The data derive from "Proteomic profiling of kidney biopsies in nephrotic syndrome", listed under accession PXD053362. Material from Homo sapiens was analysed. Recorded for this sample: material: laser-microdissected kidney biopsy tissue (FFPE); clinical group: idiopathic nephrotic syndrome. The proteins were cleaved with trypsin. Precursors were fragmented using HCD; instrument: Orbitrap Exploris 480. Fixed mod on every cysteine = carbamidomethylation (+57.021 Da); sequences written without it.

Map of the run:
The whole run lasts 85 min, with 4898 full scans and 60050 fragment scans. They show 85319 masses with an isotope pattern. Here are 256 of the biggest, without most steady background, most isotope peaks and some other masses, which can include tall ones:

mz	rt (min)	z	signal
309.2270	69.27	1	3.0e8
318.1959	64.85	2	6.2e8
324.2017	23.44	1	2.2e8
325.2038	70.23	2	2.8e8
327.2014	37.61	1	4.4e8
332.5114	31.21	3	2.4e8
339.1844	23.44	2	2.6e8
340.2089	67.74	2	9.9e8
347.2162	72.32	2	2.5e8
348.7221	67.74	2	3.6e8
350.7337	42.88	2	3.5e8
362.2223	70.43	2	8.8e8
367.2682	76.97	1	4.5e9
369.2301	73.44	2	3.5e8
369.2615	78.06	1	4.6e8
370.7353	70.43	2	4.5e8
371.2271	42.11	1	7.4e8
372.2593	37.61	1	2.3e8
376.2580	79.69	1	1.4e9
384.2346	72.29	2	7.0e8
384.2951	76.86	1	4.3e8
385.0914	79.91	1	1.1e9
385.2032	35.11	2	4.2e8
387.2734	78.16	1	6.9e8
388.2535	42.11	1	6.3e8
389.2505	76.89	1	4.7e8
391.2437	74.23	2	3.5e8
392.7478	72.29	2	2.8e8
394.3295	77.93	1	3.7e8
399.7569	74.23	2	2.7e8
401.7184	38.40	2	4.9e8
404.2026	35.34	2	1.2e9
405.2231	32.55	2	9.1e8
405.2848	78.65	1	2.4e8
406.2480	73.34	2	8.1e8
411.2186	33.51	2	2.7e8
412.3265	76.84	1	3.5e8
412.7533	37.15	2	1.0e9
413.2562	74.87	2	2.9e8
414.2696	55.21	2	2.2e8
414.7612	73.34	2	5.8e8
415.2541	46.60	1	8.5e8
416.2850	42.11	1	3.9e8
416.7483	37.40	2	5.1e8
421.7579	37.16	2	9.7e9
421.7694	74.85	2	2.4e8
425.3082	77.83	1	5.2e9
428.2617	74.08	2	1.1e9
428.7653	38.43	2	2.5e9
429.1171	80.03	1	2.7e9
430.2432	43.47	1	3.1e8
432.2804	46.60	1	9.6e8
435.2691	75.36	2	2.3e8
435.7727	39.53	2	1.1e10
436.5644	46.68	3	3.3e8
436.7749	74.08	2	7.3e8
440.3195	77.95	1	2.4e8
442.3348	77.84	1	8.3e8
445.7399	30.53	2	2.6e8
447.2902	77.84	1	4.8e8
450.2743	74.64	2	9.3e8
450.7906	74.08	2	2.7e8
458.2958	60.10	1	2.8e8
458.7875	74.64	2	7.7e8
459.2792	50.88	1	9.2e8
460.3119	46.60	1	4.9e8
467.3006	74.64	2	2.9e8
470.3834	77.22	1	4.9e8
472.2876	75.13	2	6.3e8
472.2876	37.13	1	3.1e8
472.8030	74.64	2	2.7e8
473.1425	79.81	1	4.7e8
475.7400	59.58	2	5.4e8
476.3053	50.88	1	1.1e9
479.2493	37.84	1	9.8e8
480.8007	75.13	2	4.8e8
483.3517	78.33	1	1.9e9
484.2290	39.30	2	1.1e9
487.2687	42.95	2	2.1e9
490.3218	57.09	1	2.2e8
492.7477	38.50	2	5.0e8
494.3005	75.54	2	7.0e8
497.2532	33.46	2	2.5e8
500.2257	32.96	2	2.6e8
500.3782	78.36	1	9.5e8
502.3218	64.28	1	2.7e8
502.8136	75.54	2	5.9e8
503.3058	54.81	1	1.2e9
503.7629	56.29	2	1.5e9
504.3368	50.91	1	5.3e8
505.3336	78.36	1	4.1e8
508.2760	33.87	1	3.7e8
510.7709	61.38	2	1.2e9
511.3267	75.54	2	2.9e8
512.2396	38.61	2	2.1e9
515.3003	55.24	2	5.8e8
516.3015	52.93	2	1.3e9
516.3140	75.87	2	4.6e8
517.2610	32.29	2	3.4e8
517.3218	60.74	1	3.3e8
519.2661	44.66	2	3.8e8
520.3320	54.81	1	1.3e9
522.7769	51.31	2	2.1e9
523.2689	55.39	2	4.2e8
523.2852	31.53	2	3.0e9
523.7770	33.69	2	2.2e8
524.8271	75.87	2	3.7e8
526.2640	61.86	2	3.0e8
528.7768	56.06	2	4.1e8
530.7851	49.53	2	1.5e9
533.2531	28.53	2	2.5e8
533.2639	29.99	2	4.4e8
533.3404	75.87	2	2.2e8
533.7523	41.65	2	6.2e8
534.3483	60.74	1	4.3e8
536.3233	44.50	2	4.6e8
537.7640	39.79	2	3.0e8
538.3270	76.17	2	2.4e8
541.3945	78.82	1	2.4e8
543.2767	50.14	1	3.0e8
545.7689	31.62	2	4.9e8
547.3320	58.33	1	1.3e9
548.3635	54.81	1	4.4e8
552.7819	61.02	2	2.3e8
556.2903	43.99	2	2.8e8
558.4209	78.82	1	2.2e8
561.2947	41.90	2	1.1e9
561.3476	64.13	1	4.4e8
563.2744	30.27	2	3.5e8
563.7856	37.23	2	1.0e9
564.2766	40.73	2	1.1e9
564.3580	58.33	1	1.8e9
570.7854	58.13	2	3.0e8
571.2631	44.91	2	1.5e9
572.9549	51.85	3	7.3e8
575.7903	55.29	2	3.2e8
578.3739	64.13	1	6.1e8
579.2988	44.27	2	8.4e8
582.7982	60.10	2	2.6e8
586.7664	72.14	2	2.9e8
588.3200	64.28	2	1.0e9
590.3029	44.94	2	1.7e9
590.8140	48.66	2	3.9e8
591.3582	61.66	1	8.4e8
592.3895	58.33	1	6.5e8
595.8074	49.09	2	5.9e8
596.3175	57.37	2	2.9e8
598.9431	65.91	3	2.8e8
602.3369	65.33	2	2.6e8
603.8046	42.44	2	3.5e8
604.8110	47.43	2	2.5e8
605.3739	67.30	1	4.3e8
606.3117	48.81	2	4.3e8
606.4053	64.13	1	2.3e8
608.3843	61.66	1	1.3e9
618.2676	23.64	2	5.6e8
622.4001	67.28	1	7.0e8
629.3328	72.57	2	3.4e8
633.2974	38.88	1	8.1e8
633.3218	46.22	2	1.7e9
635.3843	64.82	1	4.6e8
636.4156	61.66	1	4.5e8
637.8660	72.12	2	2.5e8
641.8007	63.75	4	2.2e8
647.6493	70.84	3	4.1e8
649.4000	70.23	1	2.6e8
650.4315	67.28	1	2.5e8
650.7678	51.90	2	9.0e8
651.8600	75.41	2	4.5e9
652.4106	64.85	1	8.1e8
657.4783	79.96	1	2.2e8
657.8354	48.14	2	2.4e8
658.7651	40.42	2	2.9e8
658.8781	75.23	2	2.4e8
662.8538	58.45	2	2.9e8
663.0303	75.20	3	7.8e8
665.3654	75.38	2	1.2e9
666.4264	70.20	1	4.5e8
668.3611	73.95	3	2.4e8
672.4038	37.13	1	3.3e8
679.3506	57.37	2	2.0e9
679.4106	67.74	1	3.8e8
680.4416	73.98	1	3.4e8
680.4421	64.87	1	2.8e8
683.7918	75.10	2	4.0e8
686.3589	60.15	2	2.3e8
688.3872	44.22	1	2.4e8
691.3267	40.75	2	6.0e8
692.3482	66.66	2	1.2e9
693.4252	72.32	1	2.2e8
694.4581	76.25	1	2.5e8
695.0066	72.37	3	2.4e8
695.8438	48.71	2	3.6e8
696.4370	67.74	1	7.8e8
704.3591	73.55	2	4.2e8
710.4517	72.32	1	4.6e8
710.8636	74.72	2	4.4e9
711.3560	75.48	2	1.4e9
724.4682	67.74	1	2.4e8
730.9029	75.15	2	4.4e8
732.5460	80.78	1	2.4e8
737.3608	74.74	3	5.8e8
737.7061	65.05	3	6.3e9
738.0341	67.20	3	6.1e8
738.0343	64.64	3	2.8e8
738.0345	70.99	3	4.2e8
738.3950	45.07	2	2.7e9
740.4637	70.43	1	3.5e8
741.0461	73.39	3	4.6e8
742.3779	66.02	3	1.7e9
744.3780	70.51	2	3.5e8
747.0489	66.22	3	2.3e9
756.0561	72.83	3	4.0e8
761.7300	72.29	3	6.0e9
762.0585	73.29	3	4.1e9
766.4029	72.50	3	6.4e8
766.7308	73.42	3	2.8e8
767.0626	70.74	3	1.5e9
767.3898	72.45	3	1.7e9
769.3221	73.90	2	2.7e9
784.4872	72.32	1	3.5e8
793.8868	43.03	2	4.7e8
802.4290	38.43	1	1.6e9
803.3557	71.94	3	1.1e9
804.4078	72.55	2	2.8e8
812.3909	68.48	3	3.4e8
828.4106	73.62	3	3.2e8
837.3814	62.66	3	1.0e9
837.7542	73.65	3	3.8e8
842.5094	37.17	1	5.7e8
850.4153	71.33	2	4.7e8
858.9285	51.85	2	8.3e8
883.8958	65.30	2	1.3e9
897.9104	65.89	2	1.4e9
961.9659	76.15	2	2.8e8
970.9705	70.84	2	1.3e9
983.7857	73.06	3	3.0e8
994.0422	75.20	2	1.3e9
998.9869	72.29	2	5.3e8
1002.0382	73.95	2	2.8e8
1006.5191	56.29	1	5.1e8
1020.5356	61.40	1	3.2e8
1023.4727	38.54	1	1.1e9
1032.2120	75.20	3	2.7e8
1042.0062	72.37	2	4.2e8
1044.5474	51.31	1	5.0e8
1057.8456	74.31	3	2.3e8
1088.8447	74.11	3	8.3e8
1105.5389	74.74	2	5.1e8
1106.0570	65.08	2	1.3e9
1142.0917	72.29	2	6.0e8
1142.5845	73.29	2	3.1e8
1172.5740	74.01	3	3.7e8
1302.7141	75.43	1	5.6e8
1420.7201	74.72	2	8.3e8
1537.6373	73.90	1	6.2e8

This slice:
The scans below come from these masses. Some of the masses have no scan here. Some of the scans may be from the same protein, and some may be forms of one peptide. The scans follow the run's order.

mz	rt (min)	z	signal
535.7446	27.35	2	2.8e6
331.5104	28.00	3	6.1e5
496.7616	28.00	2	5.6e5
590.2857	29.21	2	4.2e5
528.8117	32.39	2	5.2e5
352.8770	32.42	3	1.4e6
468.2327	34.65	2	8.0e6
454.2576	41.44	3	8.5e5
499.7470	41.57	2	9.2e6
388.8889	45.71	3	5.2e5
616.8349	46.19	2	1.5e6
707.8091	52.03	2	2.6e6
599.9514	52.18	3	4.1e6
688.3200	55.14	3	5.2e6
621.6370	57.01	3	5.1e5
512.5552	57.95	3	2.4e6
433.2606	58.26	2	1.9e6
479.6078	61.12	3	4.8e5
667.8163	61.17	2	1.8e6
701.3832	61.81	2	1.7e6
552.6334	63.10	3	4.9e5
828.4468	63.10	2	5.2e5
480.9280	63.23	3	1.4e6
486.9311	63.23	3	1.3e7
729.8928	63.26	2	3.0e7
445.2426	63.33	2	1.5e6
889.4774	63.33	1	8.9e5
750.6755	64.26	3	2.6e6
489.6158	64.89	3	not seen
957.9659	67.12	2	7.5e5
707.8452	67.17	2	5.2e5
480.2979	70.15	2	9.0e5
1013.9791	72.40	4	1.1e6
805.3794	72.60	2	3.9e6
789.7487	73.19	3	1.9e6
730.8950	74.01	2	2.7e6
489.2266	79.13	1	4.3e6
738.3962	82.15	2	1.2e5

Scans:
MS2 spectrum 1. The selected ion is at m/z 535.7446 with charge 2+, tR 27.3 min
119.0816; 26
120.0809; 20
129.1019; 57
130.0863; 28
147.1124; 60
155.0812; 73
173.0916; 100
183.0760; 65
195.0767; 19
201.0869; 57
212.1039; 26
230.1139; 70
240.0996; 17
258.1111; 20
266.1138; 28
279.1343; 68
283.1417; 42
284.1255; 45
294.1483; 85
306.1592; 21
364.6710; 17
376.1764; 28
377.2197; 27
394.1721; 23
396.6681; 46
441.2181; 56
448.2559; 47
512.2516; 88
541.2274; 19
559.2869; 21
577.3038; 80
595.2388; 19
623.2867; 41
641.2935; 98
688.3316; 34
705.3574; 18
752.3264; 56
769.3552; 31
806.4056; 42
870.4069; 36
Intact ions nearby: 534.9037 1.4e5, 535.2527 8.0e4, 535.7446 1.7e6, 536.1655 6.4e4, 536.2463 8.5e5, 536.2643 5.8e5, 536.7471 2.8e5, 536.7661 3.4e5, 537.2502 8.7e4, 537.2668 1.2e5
Leading candidate: EATQEAFM(+15.99)K, 0.99
Source protein: Fructose-bisphosphate aldolase B (ALDOB, P05062)
What each peak is: 173.0916 a2 | 641.2935 y5 | 512.2516 y4 | 294.1483 y2 | 230.1139 internal TQ | 183.0760 b2-H2O | 147.1124 y1 | 129.1019 y1-H2O | 201.0869 b2 | 752.3264 y6-NH3 | 441.2181 y3 | 448.2559 y4-CH4SO | 284.1255 b3-H2O | 806.4056 y7-CH4SO | 623.2867 y5-H2O | 870.4069 y7 | 769.3552 y6 | 130.0863 y1-NH3 | 376.1764 y6-H2O++ | 377.2197 y3-CH4SO | 212.1039 internal TQ-H2O | 120.0809 F immonium | 541.2274 b5-H2O | 705.3574 y6-CH4SO

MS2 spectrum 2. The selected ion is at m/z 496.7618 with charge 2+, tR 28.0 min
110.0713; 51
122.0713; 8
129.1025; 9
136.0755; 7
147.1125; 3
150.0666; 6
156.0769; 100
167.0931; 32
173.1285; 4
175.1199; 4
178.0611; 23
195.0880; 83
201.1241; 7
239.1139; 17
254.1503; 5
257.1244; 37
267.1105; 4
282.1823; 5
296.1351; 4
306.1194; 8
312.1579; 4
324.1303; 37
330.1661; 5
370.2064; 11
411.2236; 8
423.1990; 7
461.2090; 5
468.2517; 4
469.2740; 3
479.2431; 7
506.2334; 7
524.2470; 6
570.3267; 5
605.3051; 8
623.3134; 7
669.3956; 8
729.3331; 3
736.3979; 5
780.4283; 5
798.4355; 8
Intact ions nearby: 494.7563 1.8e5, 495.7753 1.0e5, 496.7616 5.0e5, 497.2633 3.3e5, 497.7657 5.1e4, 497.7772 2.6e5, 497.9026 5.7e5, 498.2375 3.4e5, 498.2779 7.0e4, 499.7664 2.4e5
Leading candidate: GHEVTVLTH, 0.99
Source protein: UDP-glucuronosyltransferase 2A3 (UGT2A3, Q6UWM9)
What each peak is: 156.0769 y1 | 195.0880 b2 | 110.0713 H immonium | 324.1303 b3 | 257.1244 y2 | 167.0931 a2 | 239.1139 y2-H2O | 370.2064 y3 | 798.4355 y7 | 306.1194 b3-H2O | 605.3051 b6-H2O | 669.3956 y6 | 506.2334 b5-H2O | 623.3134 b6 | 201.1241 internal VT | 423.1990 b4 | 524.2470 b5 | 570.3267 y5 | 330.1661 internal EVT | 780.4283 y7-H2O | 736.3979 b7 | 468.2517 y8++ | 312.1579 b6++ | 267.1105 internal HE | 296.1351 a3 | 173.1285 internal VT-CO | 469.2740 y4

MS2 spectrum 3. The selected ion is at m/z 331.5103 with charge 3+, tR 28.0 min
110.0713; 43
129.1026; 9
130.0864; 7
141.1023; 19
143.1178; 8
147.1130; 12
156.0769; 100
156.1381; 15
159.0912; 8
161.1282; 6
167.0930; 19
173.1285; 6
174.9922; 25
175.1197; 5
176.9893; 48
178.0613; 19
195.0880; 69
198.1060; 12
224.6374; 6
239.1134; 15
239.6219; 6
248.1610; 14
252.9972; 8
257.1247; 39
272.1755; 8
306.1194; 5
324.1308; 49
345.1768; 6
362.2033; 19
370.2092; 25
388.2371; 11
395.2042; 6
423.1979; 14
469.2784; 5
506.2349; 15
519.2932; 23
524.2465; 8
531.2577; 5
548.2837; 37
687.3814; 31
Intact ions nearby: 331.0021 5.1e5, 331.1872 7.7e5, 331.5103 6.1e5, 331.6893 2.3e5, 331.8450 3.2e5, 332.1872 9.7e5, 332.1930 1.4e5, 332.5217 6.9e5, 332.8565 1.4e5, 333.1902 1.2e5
Same neutral mass as scan 2, in a different charge state and at about the same time. The peaks in common include that scan's b2, b3, b4, b5, y1, y2, y3 and y4.
Leading candidate: GHEVTVLTH, 0.99
Source protein: UDP-glucuronosyltransferase 2A3 (UGT2A3, Q6UWM9)
What each peak is: 156.0769 y1 | 195.0880 b2 | 324.1308 b3 | 110.0713 H immonium | 257.1247 y2 | 370.2092 y3 | 167.0930 a2 | 239.1134 y2-H2O | 506.2349 b5-H2O | 423.1979 b4 | 524.2465 b5 | 395.2042 a4 | 469.2784 y4 | 306.1194 b3-H2O

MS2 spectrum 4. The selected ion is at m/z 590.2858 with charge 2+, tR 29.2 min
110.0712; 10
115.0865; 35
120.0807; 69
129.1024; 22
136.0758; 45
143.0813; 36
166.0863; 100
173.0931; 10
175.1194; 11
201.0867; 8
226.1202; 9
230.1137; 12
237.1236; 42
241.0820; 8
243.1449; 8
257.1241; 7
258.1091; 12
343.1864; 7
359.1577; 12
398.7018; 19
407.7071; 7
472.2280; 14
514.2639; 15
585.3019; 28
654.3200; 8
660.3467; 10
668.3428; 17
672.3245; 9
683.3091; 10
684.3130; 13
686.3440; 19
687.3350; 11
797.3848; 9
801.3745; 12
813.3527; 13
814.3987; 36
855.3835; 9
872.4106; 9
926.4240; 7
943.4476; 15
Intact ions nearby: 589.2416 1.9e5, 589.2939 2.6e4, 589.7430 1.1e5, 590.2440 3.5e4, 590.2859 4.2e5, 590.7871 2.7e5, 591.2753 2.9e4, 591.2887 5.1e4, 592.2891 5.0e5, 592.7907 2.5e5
Leading candidate: AANKEATQEAF, 0.99
Source protein: Fructose-bisphosphate aldolase B (ALDOB, P05062)
What each peak is: 166.0863 y1 | 120.0807 F immonium | 237.1236 y2 | 814.3987 b8 | 143.0813 b2 | 115.0865 a2 | 585.3019 b6 | 398.7018 b8-H2O++ | 686.3440 b7 | 668.3428 b7-H2O | 943.4476 b9 | 514.2639 b5 | 472.2280 b9++ | 359.1577 internal TQE | 258.1091 internal QE | 230.1137 internal TQ | 173.0931 internal AT | 797.3848 b8-NH3 | 201.0867 internal EA | 243.1449 internal NK | 407.7071 b8++ | 926.4240 b9-NH3 | 257.1241 b3

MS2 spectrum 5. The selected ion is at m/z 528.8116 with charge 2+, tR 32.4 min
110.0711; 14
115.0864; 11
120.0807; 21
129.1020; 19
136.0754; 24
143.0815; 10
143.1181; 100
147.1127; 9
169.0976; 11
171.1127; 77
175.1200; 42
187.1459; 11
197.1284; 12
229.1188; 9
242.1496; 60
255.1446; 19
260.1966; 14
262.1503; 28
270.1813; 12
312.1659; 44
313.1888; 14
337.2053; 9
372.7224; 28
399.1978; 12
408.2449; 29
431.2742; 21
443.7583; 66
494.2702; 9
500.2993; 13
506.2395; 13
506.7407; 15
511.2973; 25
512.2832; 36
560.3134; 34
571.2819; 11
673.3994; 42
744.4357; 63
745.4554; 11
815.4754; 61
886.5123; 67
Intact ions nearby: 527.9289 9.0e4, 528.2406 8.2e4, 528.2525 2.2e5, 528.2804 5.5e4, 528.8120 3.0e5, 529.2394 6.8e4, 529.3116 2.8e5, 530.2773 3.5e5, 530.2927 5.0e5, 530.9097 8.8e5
Leading candidate: GLAAALENK(+14.02)R, 0.85
Source protein: Glutathione hydrolase 1 proenzyme (GGT1, P19440)
What each peak is: 143.1181 a2 | 171.1127 b2 | 886.5123 y8 | 443.7583 y8++ | 744.4357 y6 | 815.4754 y7 | 242.1496 b3 | 175.1200 y1 | 673.3994 y5 | 560.3134 y4 | 408.2449 y7++ | 372.7224 y6++ | 431.2742 y3 | 313.1888 b4 | 500.2993 y9++ | 115.0864 internal AA-CO | 143.0815 internal AA | 337.2053 y5++

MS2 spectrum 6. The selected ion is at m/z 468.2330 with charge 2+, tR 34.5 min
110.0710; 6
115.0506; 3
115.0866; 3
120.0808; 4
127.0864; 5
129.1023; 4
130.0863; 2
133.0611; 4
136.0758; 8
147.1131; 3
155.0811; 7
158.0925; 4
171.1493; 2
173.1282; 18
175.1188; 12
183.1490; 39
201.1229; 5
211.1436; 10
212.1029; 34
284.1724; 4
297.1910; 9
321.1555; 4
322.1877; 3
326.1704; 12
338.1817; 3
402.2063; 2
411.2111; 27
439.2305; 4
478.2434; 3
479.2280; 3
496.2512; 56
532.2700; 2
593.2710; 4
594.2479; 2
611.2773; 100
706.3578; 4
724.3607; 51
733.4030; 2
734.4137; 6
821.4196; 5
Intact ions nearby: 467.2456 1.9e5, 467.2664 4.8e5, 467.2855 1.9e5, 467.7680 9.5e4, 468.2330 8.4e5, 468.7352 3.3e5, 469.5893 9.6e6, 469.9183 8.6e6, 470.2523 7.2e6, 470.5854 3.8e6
Leading candidate: GGPLDGTYR, 0.99
Source protein: Carbonic anhydrase 2 (CA2, P00918)
What each peak is: 611.2773 y5 | 496.2512 y4 | 724.3607 y6 | 183.1490 internal PL-CO | 212.1029 b3 | 411.2111 y7++ | 175.1188 y1 | 326.1704 internal PLD | 211.1436 internal PL | 136.0758 Y immonium | 155.0811 internal GP | 821.4196 y7 | 127.0864 internal GP-CO | 593.2710 y5-H2O | 321.1555 y2-NH3 | 158.0925 y1-NH3 | 706.3578 y6-H2O | 439.2305 y3 | 338.1817 y2 | 479.2280 b6-H2O | 478.2434 y4-H2O | 115.0506 b2 | 402.2063 y7-H2O++ | 594.2479 y5-NH3

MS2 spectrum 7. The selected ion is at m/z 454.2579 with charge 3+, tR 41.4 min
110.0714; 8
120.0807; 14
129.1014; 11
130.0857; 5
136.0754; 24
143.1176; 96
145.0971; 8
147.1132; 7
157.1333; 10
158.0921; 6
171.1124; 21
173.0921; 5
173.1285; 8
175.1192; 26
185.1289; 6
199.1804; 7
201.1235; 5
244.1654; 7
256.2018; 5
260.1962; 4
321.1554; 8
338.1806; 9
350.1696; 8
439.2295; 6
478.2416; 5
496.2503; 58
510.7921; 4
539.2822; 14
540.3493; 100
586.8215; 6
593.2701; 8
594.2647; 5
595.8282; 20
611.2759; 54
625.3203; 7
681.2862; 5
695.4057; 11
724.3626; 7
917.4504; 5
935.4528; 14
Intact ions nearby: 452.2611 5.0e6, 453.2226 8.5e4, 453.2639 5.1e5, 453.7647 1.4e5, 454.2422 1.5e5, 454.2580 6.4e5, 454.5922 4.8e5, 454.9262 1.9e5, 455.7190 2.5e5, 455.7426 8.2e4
Relative to scan 6, the neutral mass is about 425.30 Da heavier. Shared peaks include that scan's y1, y2, y3, y4, y5 and y6. Moved by the same mass: that scan's b2 to 540.3493 (b6 here).
Leading candidate: AVLK(+14.02)GGPLDGTYR, 0.90
Source protein: Carbonic anhydrase 2 (CA2, P00918)
What each peak is: 540.3493 b6 | 143.1176 a2 | 496.2503 y4 | 611.2759 y5 | 175.1192 y1 | 136.0754 Y immonium | 171.1124 b2 | 595.8282 y11++ | 935.4528 y9 | 539.2822 y10++ | 338.1806 y2 | 321.1554 y2-NH3 | 593.2701 y5-H2O | 724.3626 y6 | 439.2295 y3 | 586.8215 y11-H2O++ | 158.0921 y1-NH3 | 256.2018 a3 | 917.4504 y9-H2O | 478.2416 y4-H2O

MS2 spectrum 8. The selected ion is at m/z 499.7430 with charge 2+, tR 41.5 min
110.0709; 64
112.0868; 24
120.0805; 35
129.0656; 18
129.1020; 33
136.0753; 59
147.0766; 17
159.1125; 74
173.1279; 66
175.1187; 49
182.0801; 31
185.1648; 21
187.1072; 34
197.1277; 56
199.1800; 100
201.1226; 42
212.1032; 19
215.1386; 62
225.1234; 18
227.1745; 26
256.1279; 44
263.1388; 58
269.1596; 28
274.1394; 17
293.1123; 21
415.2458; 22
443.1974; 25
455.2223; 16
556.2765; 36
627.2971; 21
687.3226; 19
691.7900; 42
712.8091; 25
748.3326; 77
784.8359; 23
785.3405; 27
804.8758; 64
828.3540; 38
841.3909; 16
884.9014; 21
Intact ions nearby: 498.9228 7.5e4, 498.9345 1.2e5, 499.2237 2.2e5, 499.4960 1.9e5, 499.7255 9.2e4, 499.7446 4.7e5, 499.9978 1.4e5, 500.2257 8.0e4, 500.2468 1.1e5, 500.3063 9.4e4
Leading candidate: ELEATDAHL, 0.90
Source protein: Sulfate anion transporter 1 (SLC26A1, Q9H2B4)
What each peak is: 110.0709 H immonium | 215.1386 a2 | 556.2765 y5 | 269.1596 y2 | 225.1234 b2-H2O | 455.2223 y4

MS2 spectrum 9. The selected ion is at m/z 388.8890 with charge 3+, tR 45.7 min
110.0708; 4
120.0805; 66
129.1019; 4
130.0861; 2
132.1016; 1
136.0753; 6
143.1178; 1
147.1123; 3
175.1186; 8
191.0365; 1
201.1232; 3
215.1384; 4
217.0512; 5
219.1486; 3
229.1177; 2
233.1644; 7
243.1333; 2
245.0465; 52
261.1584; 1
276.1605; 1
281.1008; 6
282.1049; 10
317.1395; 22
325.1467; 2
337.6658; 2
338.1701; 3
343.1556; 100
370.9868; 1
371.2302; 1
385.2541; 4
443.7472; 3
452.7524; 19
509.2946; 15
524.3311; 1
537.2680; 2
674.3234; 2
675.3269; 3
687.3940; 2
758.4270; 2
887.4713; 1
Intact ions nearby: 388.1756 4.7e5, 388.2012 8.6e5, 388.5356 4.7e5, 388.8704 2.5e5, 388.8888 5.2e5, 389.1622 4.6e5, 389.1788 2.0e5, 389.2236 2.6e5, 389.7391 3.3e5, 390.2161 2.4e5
Leading candidate: FLEAYRPIR, 0.99
Source protein: Transitional endoplasmic reticulum ATPase (VCP, P55072)
What each peak is: 120.0805 F immonium | 452.7524 y7++ | 509.2946 y8++ | 175.1186 y1 | 233.1644 a2 | 136.0753 Y immonium | 385.2541 y3 | 443.7472 y7-H2O++ | 758.4270 y6-NH3 | 687.3940 y5-NH3 | 524.3311 y4-NH3 | 261.1584 b2 | 887.4713 y7-NH3

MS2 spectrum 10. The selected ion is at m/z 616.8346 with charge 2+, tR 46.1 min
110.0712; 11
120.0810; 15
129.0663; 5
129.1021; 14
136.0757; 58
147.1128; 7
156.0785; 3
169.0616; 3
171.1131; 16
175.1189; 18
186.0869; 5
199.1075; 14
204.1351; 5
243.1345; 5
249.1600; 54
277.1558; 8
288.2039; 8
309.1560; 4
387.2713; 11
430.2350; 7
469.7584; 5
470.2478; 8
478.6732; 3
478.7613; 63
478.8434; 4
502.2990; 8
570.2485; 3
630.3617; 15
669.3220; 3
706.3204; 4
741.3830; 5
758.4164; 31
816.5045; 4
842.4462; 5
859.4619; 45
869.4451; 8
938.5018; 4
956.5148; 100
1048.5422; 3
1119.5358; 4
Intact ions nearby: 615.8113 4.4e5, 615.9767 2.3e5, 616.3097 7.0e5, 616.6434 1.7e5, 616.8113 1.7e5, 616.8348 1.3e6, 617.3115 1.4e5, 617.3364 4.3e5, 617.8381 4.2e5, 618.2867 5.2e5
Leading candidate: YLPTQQDVLR, 0.50; or YIPTQQDVLR, 0.50
Source protein: Guanine nucleotide-binding protein G(i) subunit alpha-3 (GNAI3, P08754) (or a close relative)
What each peak is for the first candidate: 956.5148 y8 | 478.7613 y8++ | 136.0757 Y immonium | 249.1600 a2 | 859.4619 y7 | 758.4164 y6 | 175.1189 y1 | 171.1131 internal PT-CO | 630.3617 y5 | 199.1075 internal PT | 387.2713 y3 | 502.2990 y4 | 288.2039 y2 | 470.2478 y8-NH3++ | 277.1558 b2 | 430.2350 y7++ | 741.3830 y6-NH3 | 469.7584 y8-H2O++ | 938.5018 y8-H2O | 570.2485 internal PTQQD | 669.3220 internal PTQQDV

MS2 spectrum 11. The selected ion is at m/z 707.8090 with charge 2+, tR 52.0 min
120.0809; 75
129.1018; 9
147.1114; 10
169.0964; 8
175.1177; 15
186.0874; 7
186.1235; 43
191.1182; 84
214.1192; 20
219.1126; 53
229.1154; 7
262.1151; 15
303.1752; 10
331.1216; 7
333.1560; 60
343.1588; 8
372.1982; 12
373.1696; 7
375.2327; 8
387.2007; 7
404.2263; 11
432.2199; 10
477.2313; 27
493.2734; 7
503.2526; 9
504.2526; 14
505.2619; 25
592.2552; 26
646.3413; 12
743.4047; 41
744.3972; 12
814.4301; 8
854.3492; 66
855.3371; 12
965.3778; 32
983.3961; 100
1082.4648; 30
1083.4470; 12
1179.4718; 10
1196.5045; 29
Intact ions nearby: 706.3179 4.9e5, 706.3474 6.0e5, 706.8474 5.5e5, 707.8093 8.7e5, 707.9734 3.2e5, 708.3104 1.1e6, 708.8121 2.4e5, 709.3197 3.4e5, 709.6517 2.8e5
Leading candidate: AFNVEFDDSQDK, 0.99
Source protein: Carbonic anhydrase 2 (CA2, P00918)
What each peak is: 983.3961 y8 | 191.1182 a2 | 120.0809 F immonium | 854.3492 y7 | 333.1560 b3 | 219.1126 b2 | 186.1235 internal NV-CO | 965.3778 y8-H2O | 1082.4648 y9 | 1196.5045 y10 | 477.2313 y4 | 592.2552 y5 | 214.1192 internal NV | 404.2263 a4 | 1179.4718 y10-NH3 | 432.2199 b4 | 147.1114 y1 | 129.1018 y1-H2O | 343.1588 internal NVE | 331.1216 internal DSQ | 373.1696 y3-NH3

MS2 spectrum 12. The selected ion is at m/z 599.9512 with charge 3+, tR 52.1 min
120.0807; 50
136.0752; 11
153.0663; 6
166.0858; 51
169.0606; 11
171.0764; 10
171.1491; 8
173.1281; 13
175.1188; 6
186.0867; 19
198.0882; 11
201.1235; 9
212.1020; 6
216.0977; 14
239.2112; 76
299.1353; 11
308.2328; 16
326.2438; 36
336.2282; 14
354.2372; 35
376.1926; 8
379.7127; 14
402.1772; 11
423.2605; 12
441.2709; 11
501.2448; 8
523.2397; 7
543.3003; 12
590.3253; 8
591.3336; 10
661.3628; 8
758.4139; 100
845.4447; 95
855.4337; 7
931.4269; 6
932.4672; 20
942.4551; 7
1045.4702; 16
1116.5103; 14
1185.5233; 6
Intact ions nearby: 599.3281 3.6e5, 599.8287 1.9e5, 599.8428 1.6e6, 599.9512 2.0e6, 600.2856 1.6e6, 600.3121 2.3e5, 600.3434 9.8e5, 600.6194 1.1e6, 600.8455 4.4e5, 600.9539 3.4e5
Leading candidate: GQYVHTGSSGAASTQSLF, 0.60
Source protein: Fructose-bisphosphate aldolase B (ALDOB, P05062), if the peptide is right
What each peak is: 166.0858 y1 | 120.0807 F immonium | 186.0867 b2 | 1045.4702 b11 | 1116.5103 b12 | 216.0977 internal SGA | 136.0752 Y immonium | 169.0606 b2-NH3 | 198.0882 internal SGA-H2O | 501.2448 internal YVHT | 523.2397 b11++ | 1185.5233 b13-H2O

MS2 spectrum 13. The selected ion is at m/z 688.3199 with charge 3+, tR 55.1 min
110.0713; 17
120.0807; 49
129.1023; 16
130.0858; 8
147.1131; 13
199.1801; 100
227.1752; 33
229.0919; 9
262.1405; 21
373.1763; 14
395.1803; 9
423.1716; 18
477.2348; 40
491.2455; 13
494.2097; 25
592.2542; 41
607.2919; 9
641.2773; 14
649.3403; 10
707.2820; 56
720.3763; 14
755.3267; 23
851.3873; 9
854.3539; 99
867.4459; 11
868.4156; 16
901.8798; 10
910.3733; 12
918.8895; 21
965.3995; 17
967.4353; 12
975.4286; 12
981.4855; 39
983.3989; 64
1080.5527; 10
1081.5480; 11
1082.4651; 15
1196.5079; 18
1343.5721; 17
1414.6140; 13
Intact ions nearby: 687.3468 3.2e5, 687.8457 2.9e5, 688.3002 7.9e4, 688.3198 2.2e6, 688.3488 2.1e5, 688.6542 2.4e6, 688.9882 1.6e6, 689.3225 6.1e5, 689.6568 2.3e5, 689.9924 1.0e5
Against scan 11, the neutral mass is about 648.33 Da heavier. Shared peaks include that scan's y1, y4, y5, y7, y8, y9 and y10. Shifted by that mass: that scan's b2 to 867.4459 (b8 here), b3 to 981.4855 (b9 here), b4 to 1080.5527 (b10 here).
Leading candidate: ILNNGHAFNVEFDDSQDK, 0.99
Source protein: Carbonic anhydrase 2 (CA2, P00918)
What each peak is: 199.1801 a2 | 854.3539 y7 | 983.3989 y8 | 707.2820 y6 | 120.0807 F immonium | 592.2542 y5 | 477.2348 y4 | 981.4855 b9 | 227.1752 b2 | 262.1405 y2 | 918.8895 y16++ | 423.1716 internal NNGH | 1196.5079 y10 | 1343.5721 y11 | 965.3995 y8-H2O | 110.0713 H immonium | 129.1023 y1-H2O | 1082.4651 y9 | 720.3763 b7 | 373.1763 y3-NH3 | 491.2455 b9++ | 147.1131 y1 | 1414.6140 y12 | 910.3733 y16-NH3++ | 975.4286 y17++ | 1081.5480 b10 13C | 867.4459 b8 | 649.3403 b6 | 1080.5527 b10 | 229.0919 internal NN | 130.0858 y1-NH3

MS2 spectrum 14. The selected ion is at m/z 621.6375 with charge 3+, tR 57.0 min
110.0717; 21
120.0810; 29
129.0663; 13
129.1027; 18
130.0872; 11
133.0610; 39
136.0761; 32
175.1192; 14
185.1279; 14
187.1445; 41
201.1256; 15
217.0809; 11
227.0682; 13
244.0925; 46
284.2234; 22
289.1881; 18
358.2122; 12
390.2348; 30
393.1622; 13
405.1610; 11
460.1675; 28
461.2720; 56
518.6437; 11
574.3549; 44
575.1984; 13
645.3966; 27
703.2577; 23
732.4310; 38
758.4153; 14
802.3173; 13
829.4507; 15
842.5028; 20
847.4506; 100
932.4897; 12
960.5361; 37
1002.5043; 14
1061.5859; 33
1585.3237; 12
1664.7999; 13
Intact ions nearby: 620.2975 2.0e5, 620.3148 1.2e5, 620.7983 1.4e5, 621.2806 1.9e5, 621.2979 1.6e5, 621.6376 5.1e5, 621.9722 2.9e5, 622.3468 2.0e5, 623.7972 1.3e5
Leading candidate: no peptide assigned

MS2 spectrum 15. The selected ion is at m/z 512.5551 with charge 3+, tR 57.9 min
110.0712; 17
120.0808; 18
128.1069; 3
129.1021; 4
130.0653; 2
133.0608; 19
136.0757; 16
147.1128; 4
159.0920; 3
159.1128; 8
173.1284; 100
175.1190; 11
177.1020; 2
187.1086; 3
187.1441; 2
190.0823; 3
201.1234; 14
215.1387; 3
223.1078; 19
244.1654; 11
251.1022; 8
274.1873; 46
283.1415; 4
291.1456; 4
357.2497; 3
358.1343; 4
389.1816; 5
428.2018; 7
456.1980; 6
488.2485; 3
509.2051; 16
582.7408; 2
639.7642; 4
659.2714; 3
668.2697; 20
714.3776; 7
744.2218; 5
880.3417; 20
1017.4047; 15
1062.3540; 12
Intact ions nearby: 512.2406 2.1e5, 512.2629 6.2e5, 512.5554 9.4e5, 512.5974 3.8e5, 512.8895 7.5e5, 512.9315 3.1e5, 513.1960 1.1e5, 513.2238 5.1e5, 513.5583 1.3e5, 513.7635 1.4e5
Leading candidate: no reliable match

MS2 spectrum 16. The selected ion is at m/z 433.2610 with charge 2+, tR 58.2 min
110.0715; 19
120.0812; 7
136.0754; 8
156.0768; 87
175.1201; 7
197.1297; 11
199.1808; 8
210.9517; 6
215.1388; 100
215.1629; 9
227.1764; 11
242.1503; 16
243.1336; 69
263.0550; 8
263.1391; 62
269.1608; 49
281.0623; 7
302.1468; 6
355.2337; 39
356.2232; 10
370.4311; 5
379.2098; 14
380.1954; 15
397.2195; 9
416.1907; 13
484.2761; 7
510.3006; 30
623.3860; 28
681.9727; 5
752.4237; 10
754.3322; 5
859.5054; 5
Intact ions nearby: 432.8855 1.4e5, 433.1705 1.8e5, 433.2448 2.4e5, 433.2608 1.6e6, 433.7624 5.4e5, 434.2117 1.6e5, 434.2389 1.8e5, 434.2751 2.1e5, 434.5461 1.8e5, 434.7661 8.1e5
Leading candidate: LEILQIH, 0.99
Source protein: Transitional endoplasmic reticulum ATPase (VCP, P55072)
What each peak is: 215.1388 a2 | 156.0768 y1 | 243.1336 b2 | 269.1608 y2 | 355.2337 internal ILQ | 510.3006 y4 | 623.3860 y5 | 110.0715 H immonium | 242.1503 internal LQ | 380.1954 y3-NH3 | 379.2098 y3-H2O | 227.1764 internal IL | 752.4237 y6 | 397.2195 y3 | 199.1808 internal IL-CO | 484.2761 internal EILQ

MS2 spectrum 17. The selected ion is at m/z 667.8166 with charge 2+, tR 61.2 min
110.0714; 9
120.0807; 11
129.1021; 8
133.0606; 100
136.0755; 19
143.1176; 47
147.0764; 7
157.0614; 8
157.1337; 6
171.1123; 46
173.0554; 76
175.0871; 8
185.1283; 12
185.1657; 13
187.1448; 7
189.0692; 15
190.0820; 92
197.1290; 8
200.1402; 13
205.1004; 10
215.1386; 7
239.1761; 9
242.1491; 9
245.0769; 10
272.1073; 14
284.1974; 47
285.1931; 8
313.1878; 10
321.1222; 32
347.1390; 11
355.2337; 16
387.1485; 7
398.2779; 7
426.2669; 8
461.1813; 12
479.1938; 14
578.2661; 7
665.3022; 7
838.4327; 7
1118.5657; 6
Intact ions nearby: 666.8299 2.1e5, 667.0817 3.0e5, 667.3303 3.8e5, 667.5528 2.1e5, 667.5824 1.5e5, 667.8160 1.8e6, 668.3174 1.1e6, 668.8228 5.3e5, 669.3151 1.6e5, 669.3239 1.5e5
Leading candidate: GILAADESVGTMGN, 0.99
Source protein: Fructose-bisphosphate aldolase B (ALDOB, P05062)
What each peak is: 133.0606 y1 | 190.0820 y2 | 173.0554 y2-NH3 | 143.1176 a2 | 284.1974 b3 | 171.1123 b2 | 321.1222 y3 | 355.2337 b4 | 189.0692 internal MG | 479.1938 y5 | 185.1283 internal LA | 461.1813 y5-H2O | 347.1390 internal GTMG | 245.0769 internal DE | 426.2669 b5 | 398.2779 a5 | 838.4327 b9-H2O | 665.3022 y7 | 387.1485 internal AADE | 578.2661 y6 | 157.1337 internal LA-CO

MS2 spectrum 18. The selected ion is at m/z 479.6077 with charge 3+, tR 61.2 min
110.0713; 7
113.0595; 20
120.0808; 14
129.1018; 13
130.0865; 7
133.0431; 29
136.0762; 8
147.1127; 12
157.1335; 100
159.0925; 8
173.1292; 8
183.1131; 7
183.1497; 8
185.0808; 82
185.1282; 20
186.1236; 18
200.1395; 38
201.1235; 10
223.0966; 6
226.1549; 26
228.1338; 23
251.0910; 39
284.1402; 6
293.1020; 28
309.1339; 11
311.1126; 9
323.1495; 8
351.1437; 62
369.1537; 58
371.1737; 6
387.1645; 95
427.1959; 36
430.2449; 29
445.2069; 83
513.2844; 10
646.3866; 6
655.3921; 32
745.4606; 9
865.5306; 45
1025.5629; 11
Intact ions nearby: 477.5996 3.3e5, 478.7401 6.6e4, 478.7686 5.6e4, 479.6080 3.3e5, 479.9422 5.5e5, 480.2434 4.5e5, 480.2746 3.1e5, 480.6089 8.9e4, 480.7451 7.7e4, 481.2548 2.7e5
Leading candidate: AINLCPLPKPWK, 0.99
Source protein: Fructose-bisphosphate aldolase B (ALDOB, P05062)
What each peak is: 157.1335 a2 | 865.5306 y7 | 655.3921 y5 | 430.2449 y3 | 133.0431 C(cam) immonium | 185.1282 b2 | 129.1018 y1-H2O | 147.1127 y1 | 1025.5629 y8 | 513.2844 y8++ | 159.0925 W immonium | 130.0865 y1-NH3 | 371.1737 internal LCP

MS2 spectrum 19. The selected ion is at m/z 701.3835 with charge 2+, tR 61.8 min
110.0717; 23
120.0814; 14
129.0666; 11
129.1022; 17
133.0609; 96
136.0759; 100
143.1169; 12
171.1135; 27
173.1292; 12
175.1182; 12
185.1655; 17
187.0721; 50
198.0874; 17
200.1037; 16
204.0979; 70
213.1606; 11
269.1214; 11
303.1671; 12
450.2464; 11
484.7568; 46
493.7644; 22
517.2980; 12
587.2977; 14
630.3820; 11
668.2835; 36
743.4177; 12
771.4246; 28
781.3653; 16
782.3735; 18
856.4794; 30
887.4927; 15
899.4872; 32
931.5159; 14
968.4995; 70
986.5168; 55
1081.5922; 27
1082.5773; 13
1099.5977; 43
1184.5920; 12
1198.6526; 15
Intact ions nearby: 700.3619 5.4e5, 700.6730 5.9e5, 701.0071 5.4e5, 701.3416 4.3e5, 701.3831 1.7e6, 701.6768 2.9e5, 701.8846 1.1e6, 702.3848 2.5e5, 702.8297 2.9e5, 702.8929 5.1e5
Leading candidate: KELSEIAQSIVAN, 0.99
Source protein: Fructose-bisphosphate aldolase B (ALDOB, P05062)
What each peak is: 133.0609 y1 | 968.4995 b9-H2O | 204.0979 y2 | 986.5168 b9 | 187.0721 y2-NH3 | 484.7568 b9-H2O++ | 1099.5977 b10 | 899.4872 b8 | 771.4246 b7 | 1081.5922 b10-H2O | 171.1135 internal VA | 493.7644 b9++ | 185.1655 internal IV-CO | 200.1037 internal AQ | 587.2977 b5 | 1082.5773 b10-NH3 | 143.1169 internal VA-CO | 303.1671 y3 | 450.2464 b8++ | 213.1606 internal IV

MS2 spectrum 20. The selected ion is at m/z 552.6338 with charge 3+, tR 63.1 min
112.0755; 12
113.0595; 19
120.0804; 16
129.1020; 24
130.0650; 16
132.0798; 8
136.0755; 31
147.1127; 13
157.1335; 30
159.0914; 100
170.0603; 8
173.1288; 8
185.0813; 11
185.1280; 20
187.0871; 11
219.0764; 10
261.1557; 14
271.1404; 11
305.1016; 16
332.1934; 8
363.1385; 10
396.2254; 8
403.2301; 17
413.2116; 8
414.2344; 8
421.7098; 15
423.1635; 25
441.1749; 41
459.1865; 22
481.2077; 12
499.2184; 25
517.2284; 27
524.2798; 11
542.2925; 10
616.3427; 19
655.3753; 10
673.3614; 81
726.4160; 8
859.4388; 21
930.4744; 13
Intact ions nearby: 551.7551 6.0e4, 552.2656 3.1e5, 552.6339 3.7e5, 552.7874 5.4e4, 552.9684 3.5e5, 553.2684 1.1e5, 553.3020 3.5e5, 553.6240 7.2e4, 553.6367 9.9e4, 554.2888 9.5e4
Leading candidate: ALQASALAAWGGK(+27.99)AANK, 0.90
Source protein: Fructose-bisphosphate aldolase B (ALDOB, P05062)
What each peak is: 159.0914 W immonium | 673.3614 y7 | 157.1335 a2 | 129.1020 y1-H2O | 859.4388 y8 | 185.1280 b2 | 616.3427 y6 | 403.2301 y4 | 421.7098 y8-NH3++ | 261.1557 y2 | 930.4744 y9 | 147.1127 y1 | 271.1404 internal GGK(+27.99) | 524.2798 b6-H2O | 655.3753 b7 | 542.2925 b6 | 413.2116 internal K(+27.99)AAN | 726.4160 b8 | 332.1934 y3

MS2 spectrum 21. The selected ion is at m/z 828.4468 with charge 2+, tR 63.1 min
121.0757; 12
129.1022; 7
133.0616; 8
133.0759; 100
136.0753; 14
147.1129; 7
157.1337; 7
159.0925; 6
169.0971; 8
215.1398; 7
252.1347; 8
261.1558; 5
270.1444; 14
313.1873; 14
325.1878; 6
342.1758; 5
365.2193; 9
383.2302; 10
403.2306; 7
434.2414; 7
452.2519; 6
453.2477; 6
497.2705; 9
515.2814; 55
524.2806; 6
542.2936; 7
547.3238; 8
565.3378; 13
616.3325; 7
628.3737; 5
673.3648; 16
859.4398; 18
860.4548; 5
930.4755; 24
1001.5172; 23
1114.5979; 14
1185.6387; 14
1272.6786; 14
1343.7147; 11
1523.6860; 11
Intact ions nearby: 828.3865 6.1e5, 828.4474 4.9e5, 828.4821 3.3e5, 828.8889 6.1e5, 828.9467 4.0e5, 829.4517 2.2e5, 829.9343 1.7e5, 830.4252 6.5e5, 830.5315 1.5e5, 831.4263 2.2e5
The same neutral mass as scan 20, at another charge and at about the same time. Recurring here: scan 20's b6, y1, y2, y4, y7, y8 and y9.
Leading candidate: ALQASALAAWGGK(+27.99)AANK, 0.90
Source protein: Fructose-bisphosphate aldolase B (ALDOB, P05062)
What each peak is: 930.4755 y9 | 1001.5172 y10 | 859.4398 y8 | 673.3648 y7 | 1114.5979 y11 | 1185.6387 y12 | 313.1873 b3 | 1272.6786 y13 | 1343.7147 y14 | 403.2306 y4 | 147.1129 y1 | 157.1337 a2 | 129.1022 y1-H2O | 542.2936 b6 | 524.2806 b6-H2O | 159.0925 W immonium | 453.2477 b5-H2O | 261.1558 y2 | 342.1758 internal GGK(+27.99)A

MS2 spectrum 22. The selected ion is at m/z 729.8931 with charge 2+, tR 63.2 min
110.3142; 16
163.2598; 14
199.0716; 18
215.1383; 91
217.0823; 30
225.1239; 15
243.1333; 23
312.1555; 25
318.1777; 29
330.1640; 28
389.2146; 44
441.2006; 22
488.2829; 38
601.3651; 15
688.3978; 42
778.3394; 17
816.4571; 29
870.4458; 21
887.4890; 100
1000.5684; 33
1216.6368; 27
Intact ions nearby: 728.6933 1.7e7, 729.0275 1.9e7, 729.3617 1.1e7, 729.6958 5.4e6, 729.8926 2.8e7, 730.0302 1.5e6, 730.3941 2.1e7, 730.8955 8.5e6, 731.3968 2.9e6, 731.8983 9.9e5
Leading candidate: ELSEIAQSIVANGK, 0.99
Source protein: Fructose-bisphosphate aldolase B (ALDOB, P05062)
What each peak is: 887.4890 y9 | 215.1383 a2 | 389.2146 y4 | 688.3978 y7 | 488.2829 y5 | 1000.5684 y10 | 217.0823 internal SE | 816.4571 y8 | 318.1777 y3 | 330.1640 b3 | 1216.6368 y12 | 312.1555 b3-H2O | 243.1333 b2 | 441.2006 b4-H2O | 199.0716 internal SE-H2O | 601.3651 y6 | 225.1239 b2-H2O

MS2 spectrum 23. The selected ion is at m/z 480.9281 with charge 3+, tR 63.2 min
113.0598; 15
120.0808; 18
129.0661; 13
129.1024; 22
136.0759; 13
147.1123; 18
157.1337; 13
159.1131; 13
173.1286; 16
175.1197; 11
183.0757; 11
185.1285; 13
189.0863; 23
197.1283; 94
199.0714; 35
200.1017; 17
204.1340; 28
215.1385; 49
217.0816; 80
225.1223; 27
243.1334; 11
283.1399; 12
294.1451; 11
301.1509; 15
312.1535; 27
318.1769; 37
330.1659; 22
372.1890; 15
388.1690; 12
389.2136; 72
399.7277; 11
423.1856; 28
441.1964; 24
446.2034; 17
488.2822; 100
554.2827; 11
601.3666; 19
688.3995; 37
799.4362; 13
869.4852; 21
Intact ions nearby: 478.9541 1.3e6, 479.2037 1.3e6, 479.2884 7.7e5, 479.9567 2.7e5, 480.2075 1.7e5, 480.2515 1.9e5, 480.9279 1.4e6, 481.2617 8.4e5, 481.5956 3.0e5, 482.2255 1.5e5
Leading candidate: ELSE(-18.01)IAQSIVANGK, 0.40; or ELS(-18.01)EIAQSIVANGK, 0.40
Source protein: Fructose-bisphosphate aldolase B (ALDOB, P05062)
What each peak is for the first candidate: 488.2822 y5 | 389.2136 y4 | 215.1385 a2 | 688.3995 y7 | 318.1769 y3 | 199.0714 internal SE(-18.01) | 204.1340 y2 | 423.1856 b4-H2O | 225.1223 b2-H2O | 312.1535 b3-H2O | 441.1964 b4 | 129.1024 y1-H2O | 330.1659 b3 | 869.4852 y9-H2O | 601.3666 y6 | 147.1123 y1 | 200.1017 internal AQ | 301.1509 y3-NH3 | 372.1890 y4-NH3 | 799.4362 y8-NH3 | 185.1285 internal IA | 157.1337 internal IA-CO | 554.2827 b5 | 399.7277 y8-H2O++ | 243.1334 b2

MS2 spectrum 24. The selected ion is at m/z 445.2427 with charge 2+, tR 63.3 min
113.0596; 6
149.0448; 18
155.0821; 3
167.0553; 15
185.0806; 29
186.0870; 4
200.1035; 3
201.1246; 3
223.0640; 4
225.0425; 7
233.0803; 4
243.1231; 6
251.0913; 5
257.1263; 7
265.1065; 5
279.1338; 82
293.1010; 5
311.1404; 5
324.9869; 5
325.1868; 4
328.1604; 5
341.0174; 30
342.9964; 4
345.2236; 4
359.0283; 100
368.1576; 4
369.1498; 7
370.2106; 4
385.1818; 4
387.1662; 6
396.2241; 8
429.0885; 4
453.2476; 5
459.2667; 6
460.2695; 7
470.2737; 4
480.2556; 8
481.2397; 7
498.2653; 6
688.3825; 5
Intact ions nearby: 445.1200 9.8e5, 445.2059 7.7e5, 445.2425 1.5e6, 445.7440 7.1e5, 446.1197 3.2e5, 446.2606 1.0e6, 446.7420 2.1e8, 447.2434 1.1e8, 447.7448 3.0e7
Leading candidate: QGAAIGIPY, 0.98
Source protein: Quinone oxidoreductase (CRYZ, Q08257)
What each peak is: 279.1338 y2 | 480.2556 b6-H2O | 257.1263 b3 | 481.2397 b6-NH3 | 498.2653 b6 | 328.1604 b4 | 470.2737 a6 | 186.0870 b2 | 200.1035 internal GAA

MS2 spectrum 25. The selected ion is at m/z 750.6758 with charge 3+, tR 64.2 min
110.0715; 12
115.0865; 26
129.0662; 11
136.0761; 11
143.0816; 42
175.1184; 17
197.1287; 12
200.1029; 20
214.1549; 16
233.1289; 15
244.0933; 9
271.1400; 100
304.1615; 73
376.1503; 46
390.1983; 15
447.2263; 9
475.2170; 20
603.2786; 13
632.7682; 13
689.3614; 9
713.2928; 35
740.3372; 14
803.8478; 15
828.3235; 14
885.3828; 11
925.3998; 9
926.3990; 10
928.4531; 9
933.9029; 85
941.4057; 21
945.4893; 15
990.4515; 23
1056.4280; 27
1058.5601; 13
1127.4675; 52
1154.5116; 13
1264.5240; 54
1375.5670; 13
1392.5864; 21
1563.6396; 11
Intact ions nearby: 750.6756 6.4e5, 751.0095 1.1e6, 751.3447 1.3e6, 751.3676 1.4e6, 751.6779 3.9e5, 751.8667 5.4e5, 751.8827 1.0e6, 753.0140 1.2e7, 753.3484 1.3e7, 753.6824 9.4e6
Leading candidate: AAQLPYDVQHADIDYMDER, 0.99
Source protein: Maltase-glucoamylase (MGAM, O43451)
What each peak is: 271.1400 b3 | 933.9029 y15++ | 304.1615 y2 | 1264.5240 y10 | 1127.4675 y9 | 376.1503 internal PYD | 143.0816 b2 | 713.2928 y5 | 1056.4280 y8 | 115.0865 a2 | 990.4515 y16++ | 1392.5864 y11 | 941.4057 y7 | 475.2170 internal PYDV | 200.1029 internal AQ | 175.1184 y1 | 803.8478 y13++ | 828.3235 y6 | 740.3372 internal PYDVQH | 632.7682 y10++ | 1375.5670 y11-NH3 | 603.2786 internal PYDVQ | 110.0715 H immonium | 885.3828 y14++ | 136.0761 Y immonium

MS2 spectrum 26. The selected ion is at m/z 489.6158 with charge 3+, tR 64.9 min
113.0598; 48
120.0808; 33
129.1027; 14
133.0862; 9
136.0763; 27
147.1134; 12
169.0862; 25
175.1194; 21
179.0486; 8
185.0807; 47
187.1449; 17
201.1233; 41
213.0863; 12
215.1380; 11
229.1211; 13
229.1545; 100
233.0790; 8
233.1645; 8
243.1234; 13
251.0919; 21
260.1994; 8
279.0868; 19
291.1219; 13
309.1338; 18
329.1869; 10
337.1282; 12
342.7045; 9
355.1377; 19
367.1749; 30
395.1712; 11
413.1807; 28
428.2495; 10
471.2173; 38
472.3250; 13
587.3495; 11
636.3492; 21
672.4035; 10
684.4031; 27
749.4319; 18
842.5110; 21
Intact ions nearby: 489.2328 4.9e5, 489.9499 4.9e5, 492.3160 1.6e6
Leading candidate: no peptide assigned

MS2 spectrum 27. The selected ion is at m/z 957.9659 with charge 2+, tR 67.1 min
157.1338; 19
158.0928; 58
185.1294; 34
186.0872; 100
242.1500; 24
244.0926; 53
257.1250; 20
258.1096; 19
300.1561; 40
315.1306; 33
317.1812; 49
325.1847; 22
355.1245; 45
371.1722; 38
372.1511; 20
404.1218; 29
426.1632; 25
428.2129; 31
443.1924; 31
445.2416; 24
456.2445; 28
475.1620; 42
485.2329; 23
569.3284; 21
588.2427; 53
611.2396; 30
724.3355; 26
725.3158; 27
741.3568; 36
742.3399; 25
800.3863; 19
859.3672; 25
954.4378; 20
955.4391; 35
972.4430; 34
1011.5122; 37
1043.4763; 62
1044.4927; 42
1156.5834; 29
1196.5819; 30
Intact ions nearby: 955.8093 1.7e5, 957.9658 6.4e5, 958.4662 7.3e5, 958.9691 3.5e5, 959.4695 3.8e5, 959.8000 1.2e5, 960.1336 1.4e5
Leading candidate: IADQCPSSLAIQENANAL, 0.99
Source protein: Fructose-bisphosphate aldolase B (ALDOB, P05062)
What each peak is: 1043.4763 b10 | 588.2427 b5 | 317.1812 y3 | 475.1620 internal ADQC | 300.1561 b3 | 741.3568 y7-H2O | 972.4430 b9 | 185.1294 b2 | 315.1306 internal ADQ | 428.2129 b4 | 404.1218 internal DQC | 1156.5834 b11 | 456.2445 internal PSSLA | 859.3672 b8 | 742.3399 y7-NH3 | 485.2329 y5-NH3 | 569.3284 internal PSSLAI | 954.4378 b9-H2O | 372.1511 internal QEN | 257.1250 internal ANA | 157.1338 a2

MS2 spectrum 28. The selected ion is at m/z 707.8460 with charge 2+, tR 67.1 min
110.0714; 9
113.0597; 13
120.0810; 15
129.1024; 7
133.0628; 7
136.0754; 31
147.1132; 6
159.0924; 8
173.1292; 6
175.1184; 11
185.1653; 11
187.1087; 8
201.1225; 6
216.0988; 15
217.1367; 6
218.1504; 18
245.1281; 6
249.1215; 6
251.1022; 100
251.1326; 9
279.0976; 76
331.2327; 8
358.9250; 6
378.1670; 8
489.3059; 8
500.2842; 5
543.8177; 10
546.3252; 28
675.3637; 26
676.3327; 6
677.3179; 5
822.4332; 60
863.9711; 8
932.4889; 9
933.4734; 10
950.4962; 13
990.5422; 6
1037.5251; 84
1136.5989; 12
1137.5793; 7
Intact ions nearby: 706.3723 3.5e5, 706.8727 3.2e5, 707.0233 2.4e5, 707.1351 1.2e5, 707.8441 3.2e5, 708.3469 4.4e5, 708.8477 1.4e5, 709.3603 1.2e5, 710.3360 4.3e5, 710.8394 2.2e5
Leading candidate: no peptide assigned

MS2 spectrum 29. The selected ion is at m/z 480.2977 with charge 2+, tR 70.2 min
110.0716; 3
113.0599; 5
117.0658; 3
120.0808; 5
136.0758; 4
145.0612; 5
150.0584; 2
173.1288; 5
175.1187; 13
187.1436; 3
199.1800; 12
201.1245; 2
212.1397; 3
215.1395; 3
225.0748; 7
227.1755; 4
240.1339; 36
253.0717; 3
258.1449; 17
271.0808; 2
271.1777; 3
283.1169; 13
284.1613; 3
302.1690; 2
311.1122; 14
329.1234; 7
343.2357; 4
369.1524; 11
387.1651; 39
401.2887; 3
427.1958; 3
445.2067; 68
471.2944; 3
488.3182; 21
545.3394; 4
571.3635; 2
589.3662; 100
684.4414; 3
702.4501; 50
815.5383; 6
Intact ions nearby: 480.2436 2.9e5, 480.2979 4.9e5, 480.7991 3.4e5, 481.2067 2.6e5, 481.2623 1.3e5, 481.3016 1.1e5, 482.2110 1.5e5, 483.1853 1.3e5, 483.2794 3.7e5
Leading candidate: GSLITSLLR, 0.99
Source protein: Quinone oxidoreductase PIG3 (TP53I3, Q53FA7)
What each peak is: 589.3662 y5 | 702.4501 y6 | 240.1339 b3-H2O | 488.3182 y4 | 258.1449 b3 | 175.1187 y1 | 199.1800 internal LI-CO | 815.5383 y7 | 145.0612 b2 | 173.1288 internal SL-CO | 227.1755 internal LI | 401.2887 y3 | 117.0658 a2 | 271.1777 y2-NH3 | 684.4414 y6-H2O | 187.1436 internal IT-CO | 215.1395 internal IT | 471.2944 parent-H2O++ | 284.1613 internal ITS-H2O | 302.1690 internal ITS | 201.1245 internal SL

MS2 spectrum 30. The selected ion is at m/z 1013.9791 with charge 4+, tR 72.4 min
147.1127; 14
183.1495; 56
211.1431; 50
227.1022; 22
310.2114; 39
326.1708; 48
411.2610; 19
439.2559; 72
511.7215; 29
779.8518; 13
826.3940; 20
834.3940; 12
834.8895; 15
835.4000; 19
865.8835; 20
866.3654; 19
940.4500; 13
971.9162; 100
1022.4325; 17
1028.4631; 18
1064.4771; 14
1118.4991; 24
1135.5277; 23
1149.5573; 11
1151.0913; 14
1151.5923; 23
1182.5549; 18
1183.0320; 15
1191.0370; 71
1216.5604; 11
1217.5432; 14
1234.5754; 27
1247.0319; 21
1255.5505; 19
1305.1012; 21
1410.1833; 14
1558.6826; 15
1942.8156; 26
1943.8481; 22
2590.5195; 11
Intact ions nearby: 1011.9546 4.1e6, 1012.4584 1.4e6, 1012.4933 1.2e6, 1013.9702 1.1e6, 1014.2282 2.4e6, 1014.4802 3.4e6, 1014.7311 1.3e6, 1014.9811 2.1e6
Leading candidate: YASICQQNGLVPIVEPEVIPDGDHDLEHCQYVTEK, 0.90
Source protein: Fructose-bisphosphate aldolase B (ALDOB, P05062)
What each peak is: 971.9162 y16++ | 439.2559 internal PIVE | 1191.0370 y20++ | 183.1495 internal PI-CO | 211.1431 internal PI | 326.1708 internal VEP | 310.2114 internal LVP | 1234.5754 b11 | 1942.8156 y16 | 1118.4991 b10-NH3 | 1135.5277 b10 | 227.1022 internal EP | 1305.1012 y22++ | 1247.0319 y21-NH3++ | 865.8835 y14++ | 1255.5505 y21++ | 1028.4631 y17++ | 1022.4325 b9 | 1558.6826 y12 | 147.1127 y1 | 1064.4771 y8 | 1217.5432 b11-NH3 | 1410.1833 y24++ | 779.8518 y12++ | 940.4500 y24+++ | 1216.5604 b11-H2O

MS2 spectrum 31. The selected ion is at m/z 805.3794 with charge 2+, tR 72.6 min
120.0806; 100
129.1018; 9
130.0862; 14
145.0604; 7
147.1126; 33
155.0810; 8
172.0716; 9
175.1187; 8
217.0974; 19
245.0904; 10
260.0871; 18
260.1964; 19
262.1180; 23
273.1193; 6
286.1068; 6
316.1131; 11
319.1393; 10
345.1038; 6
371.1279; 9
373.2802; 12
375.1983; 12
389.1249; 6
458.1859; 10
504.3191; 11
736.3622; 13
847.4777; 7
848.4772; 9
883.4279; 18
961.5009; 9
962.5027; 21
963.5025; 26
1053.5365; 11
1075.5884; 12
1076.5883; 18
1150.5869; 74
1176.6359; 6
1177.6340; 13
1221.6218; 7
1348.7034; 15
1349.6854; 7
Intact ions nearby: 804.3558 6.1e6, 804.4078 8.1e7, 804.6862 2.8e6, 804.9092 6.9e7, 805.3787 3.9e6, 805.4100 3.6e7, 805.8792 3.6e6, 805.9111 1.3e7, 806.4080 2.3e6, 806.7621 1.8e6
Leading candidate: SGDEAPGLFFVDAER, 0.99
Source protein: Protein amnionless (AMN, Q9BXJ7)
What each peak is: 120.0806 F immonium | 1150.5869 y10 | 260.0871 b3 | 883.4279 y7 | 736.3622 y6 | 375.1983 y3 | 1053.5365 y9 | 316.1131 internal DEA | 175.1187 y1 | 155.0810 internal PG | 1221.6218 y11 | 145.0604 b2 | 389.1249 b4

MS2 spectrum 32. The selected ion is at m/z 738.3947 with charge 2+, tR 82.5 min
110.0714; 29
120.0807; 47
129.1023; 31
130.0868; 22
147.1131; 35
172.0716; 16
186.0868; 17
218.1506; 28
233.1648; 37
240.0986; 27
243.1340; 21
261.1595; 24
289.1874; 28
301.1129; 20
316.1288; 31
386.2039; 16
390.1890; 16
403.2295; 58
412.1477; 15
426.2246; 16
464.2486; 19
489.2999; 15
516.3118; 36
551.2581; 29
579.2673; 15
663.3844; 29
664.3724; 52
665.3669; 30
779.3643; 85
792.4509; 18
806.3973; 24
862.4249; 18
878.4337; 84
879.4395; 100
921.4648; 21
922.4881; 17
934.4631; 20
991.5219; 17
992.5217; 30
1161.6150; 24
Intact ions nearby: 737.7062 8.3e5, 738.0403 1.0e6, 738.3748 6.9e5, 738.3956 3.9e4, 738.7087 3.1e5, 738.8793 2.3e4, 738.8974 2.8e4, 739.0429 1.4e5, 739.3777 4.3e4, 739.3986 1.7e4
Leading candidate: KADAIFQEGIQQK, 0.55
Source protein: Mitotic checkpoint serine/threonine-protein kinase BUB1 beta (BUB1B, O60566), if the peptide is right
What each peak is: 403.2295 y3 | 120.0807 F immonium | 516.3118 y4 | 147.1131 y1 | 129.1023 y1-H2O | 1161.6150 y10 | 130.0868 y1-NH3 | 386.2039 b4
Apparently also in the isolation window: LGEHNIDVLEGNEQFINAAK, 3+, precursor 737.71. Ions: 218.1506 y2 | 289.1874 y3 | 551.2581 b5 | 663.3844 y6 | 779.3643 b7 | 878.4337 b8 | 991.5219 b9

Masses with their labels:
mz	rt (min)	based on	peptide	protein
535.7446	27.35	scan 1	EATQEAFM(+15.99)K	ALDOB
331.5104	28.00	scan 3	GHEVTVLTH	UGT2A3
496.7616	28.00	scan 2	GHEVTVLTH	UGT2A3
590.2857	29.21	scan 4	AANKEATQEAF	ALDOB
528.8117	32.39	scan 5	GLAAALENK(+14.02)R	GGT1
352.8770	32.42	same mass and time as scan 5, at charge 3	GLAAALENK(+14.02)R	GGT1
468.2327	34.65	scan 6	GGPLDGTYR	CA2
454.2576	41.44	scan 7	AVLK(+14.02)GGPLDGTYR	CA2
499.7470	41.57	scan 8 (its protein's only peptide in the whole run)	ELEATDAHL	SLC26A1 (rests on one peptide)
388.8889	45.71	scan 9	FLEAYRPIR	VCP
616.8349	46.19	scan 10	YLPTQQDVLR (I or L uncertain)	GNAI3 (or a close relative)
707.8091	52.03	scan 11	AFNVEFDDSQDK	CA2
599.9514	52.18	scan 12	GQYVHTGSSGAASTQSLF (uncertain)	ALDOB, if the peptide is right
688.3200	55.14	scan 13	ILNNGHAFNVEFDDSQDK	CA2
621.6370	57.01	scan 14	no label	-
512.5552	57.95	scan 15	no label	-
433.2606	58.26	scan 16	LEILQIH	VCP
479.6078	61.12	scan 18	AINLCPLPKPWK	ALDOB
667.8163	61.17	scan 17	GILAADESVGTMGN	ALDOB
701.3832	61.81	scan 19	KELSEIAQSIVAN	ALDOB
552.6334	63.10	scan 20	ALQASALAAWGGK(+27.99)AANK	ALDOB
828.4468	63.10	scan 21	ALQASALAAWGGK(+27.99)AANK	ALDOB
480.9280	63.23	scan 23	ELSE(-18.01)IAQSIVANGK (site uncertain)	ALDOB
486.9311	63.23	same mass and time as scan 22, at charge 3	ELSEIAQSIVANGK	ALDOB
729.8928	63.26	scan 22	ELSEIAQSIVANGK	ALDOB
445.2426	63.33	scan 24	QGAAIGIPY	CRYZ
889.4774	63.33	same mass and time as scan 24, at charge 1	QGAAIGIPY	CRYZ
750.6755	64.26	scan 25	AAQLPYDVQHADIDYMDER	MGAM
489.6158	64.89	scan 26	no label	-
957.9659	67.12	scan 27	IADQCPSSLAIQENANAL	ALDOB
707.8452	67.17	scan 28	no label	-
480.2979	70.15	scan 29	GSLITSLLR	TP53I3
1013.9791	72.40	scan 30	YASICQQNGLVPIVEPEVIPDGDHDLEHCQYVTEK	ALDOB
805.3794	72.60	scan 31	SGDEAPGLFFVDAER	AMN
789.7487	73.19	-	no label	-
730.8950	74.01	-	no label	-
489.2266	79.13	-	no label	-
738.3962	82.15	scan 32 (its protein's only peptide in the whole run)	KADAIFQEGIQQK (uncertain)	BUB1B, if the peptide is right (rests on one peptide)

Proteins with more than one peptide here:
- Scans 1, 4, 17, 18, 19, 20, 21, 22, 23, 27 and 30: 9 peptides of Fructose-bisphosphate aldolase B (ALDOB, P05062). These scans cover residues 14-42, 154-171, 174-208, 286-297 and 305-330 of its 364 residues. Scan 12 may belong here too.
- Scans 6, 7, 11 and 13: 4 peptides of Carbonic anhydrase 2 (CA2, P00918). These scans cover residues 59-89 of its 260 residues.
- Scans 9 and 16: 2 peptides of Transitional endoplasmic reticulum ATPase (VCP, P55072). These scans cover residues 139-147 and 378-384 of its 806 residues.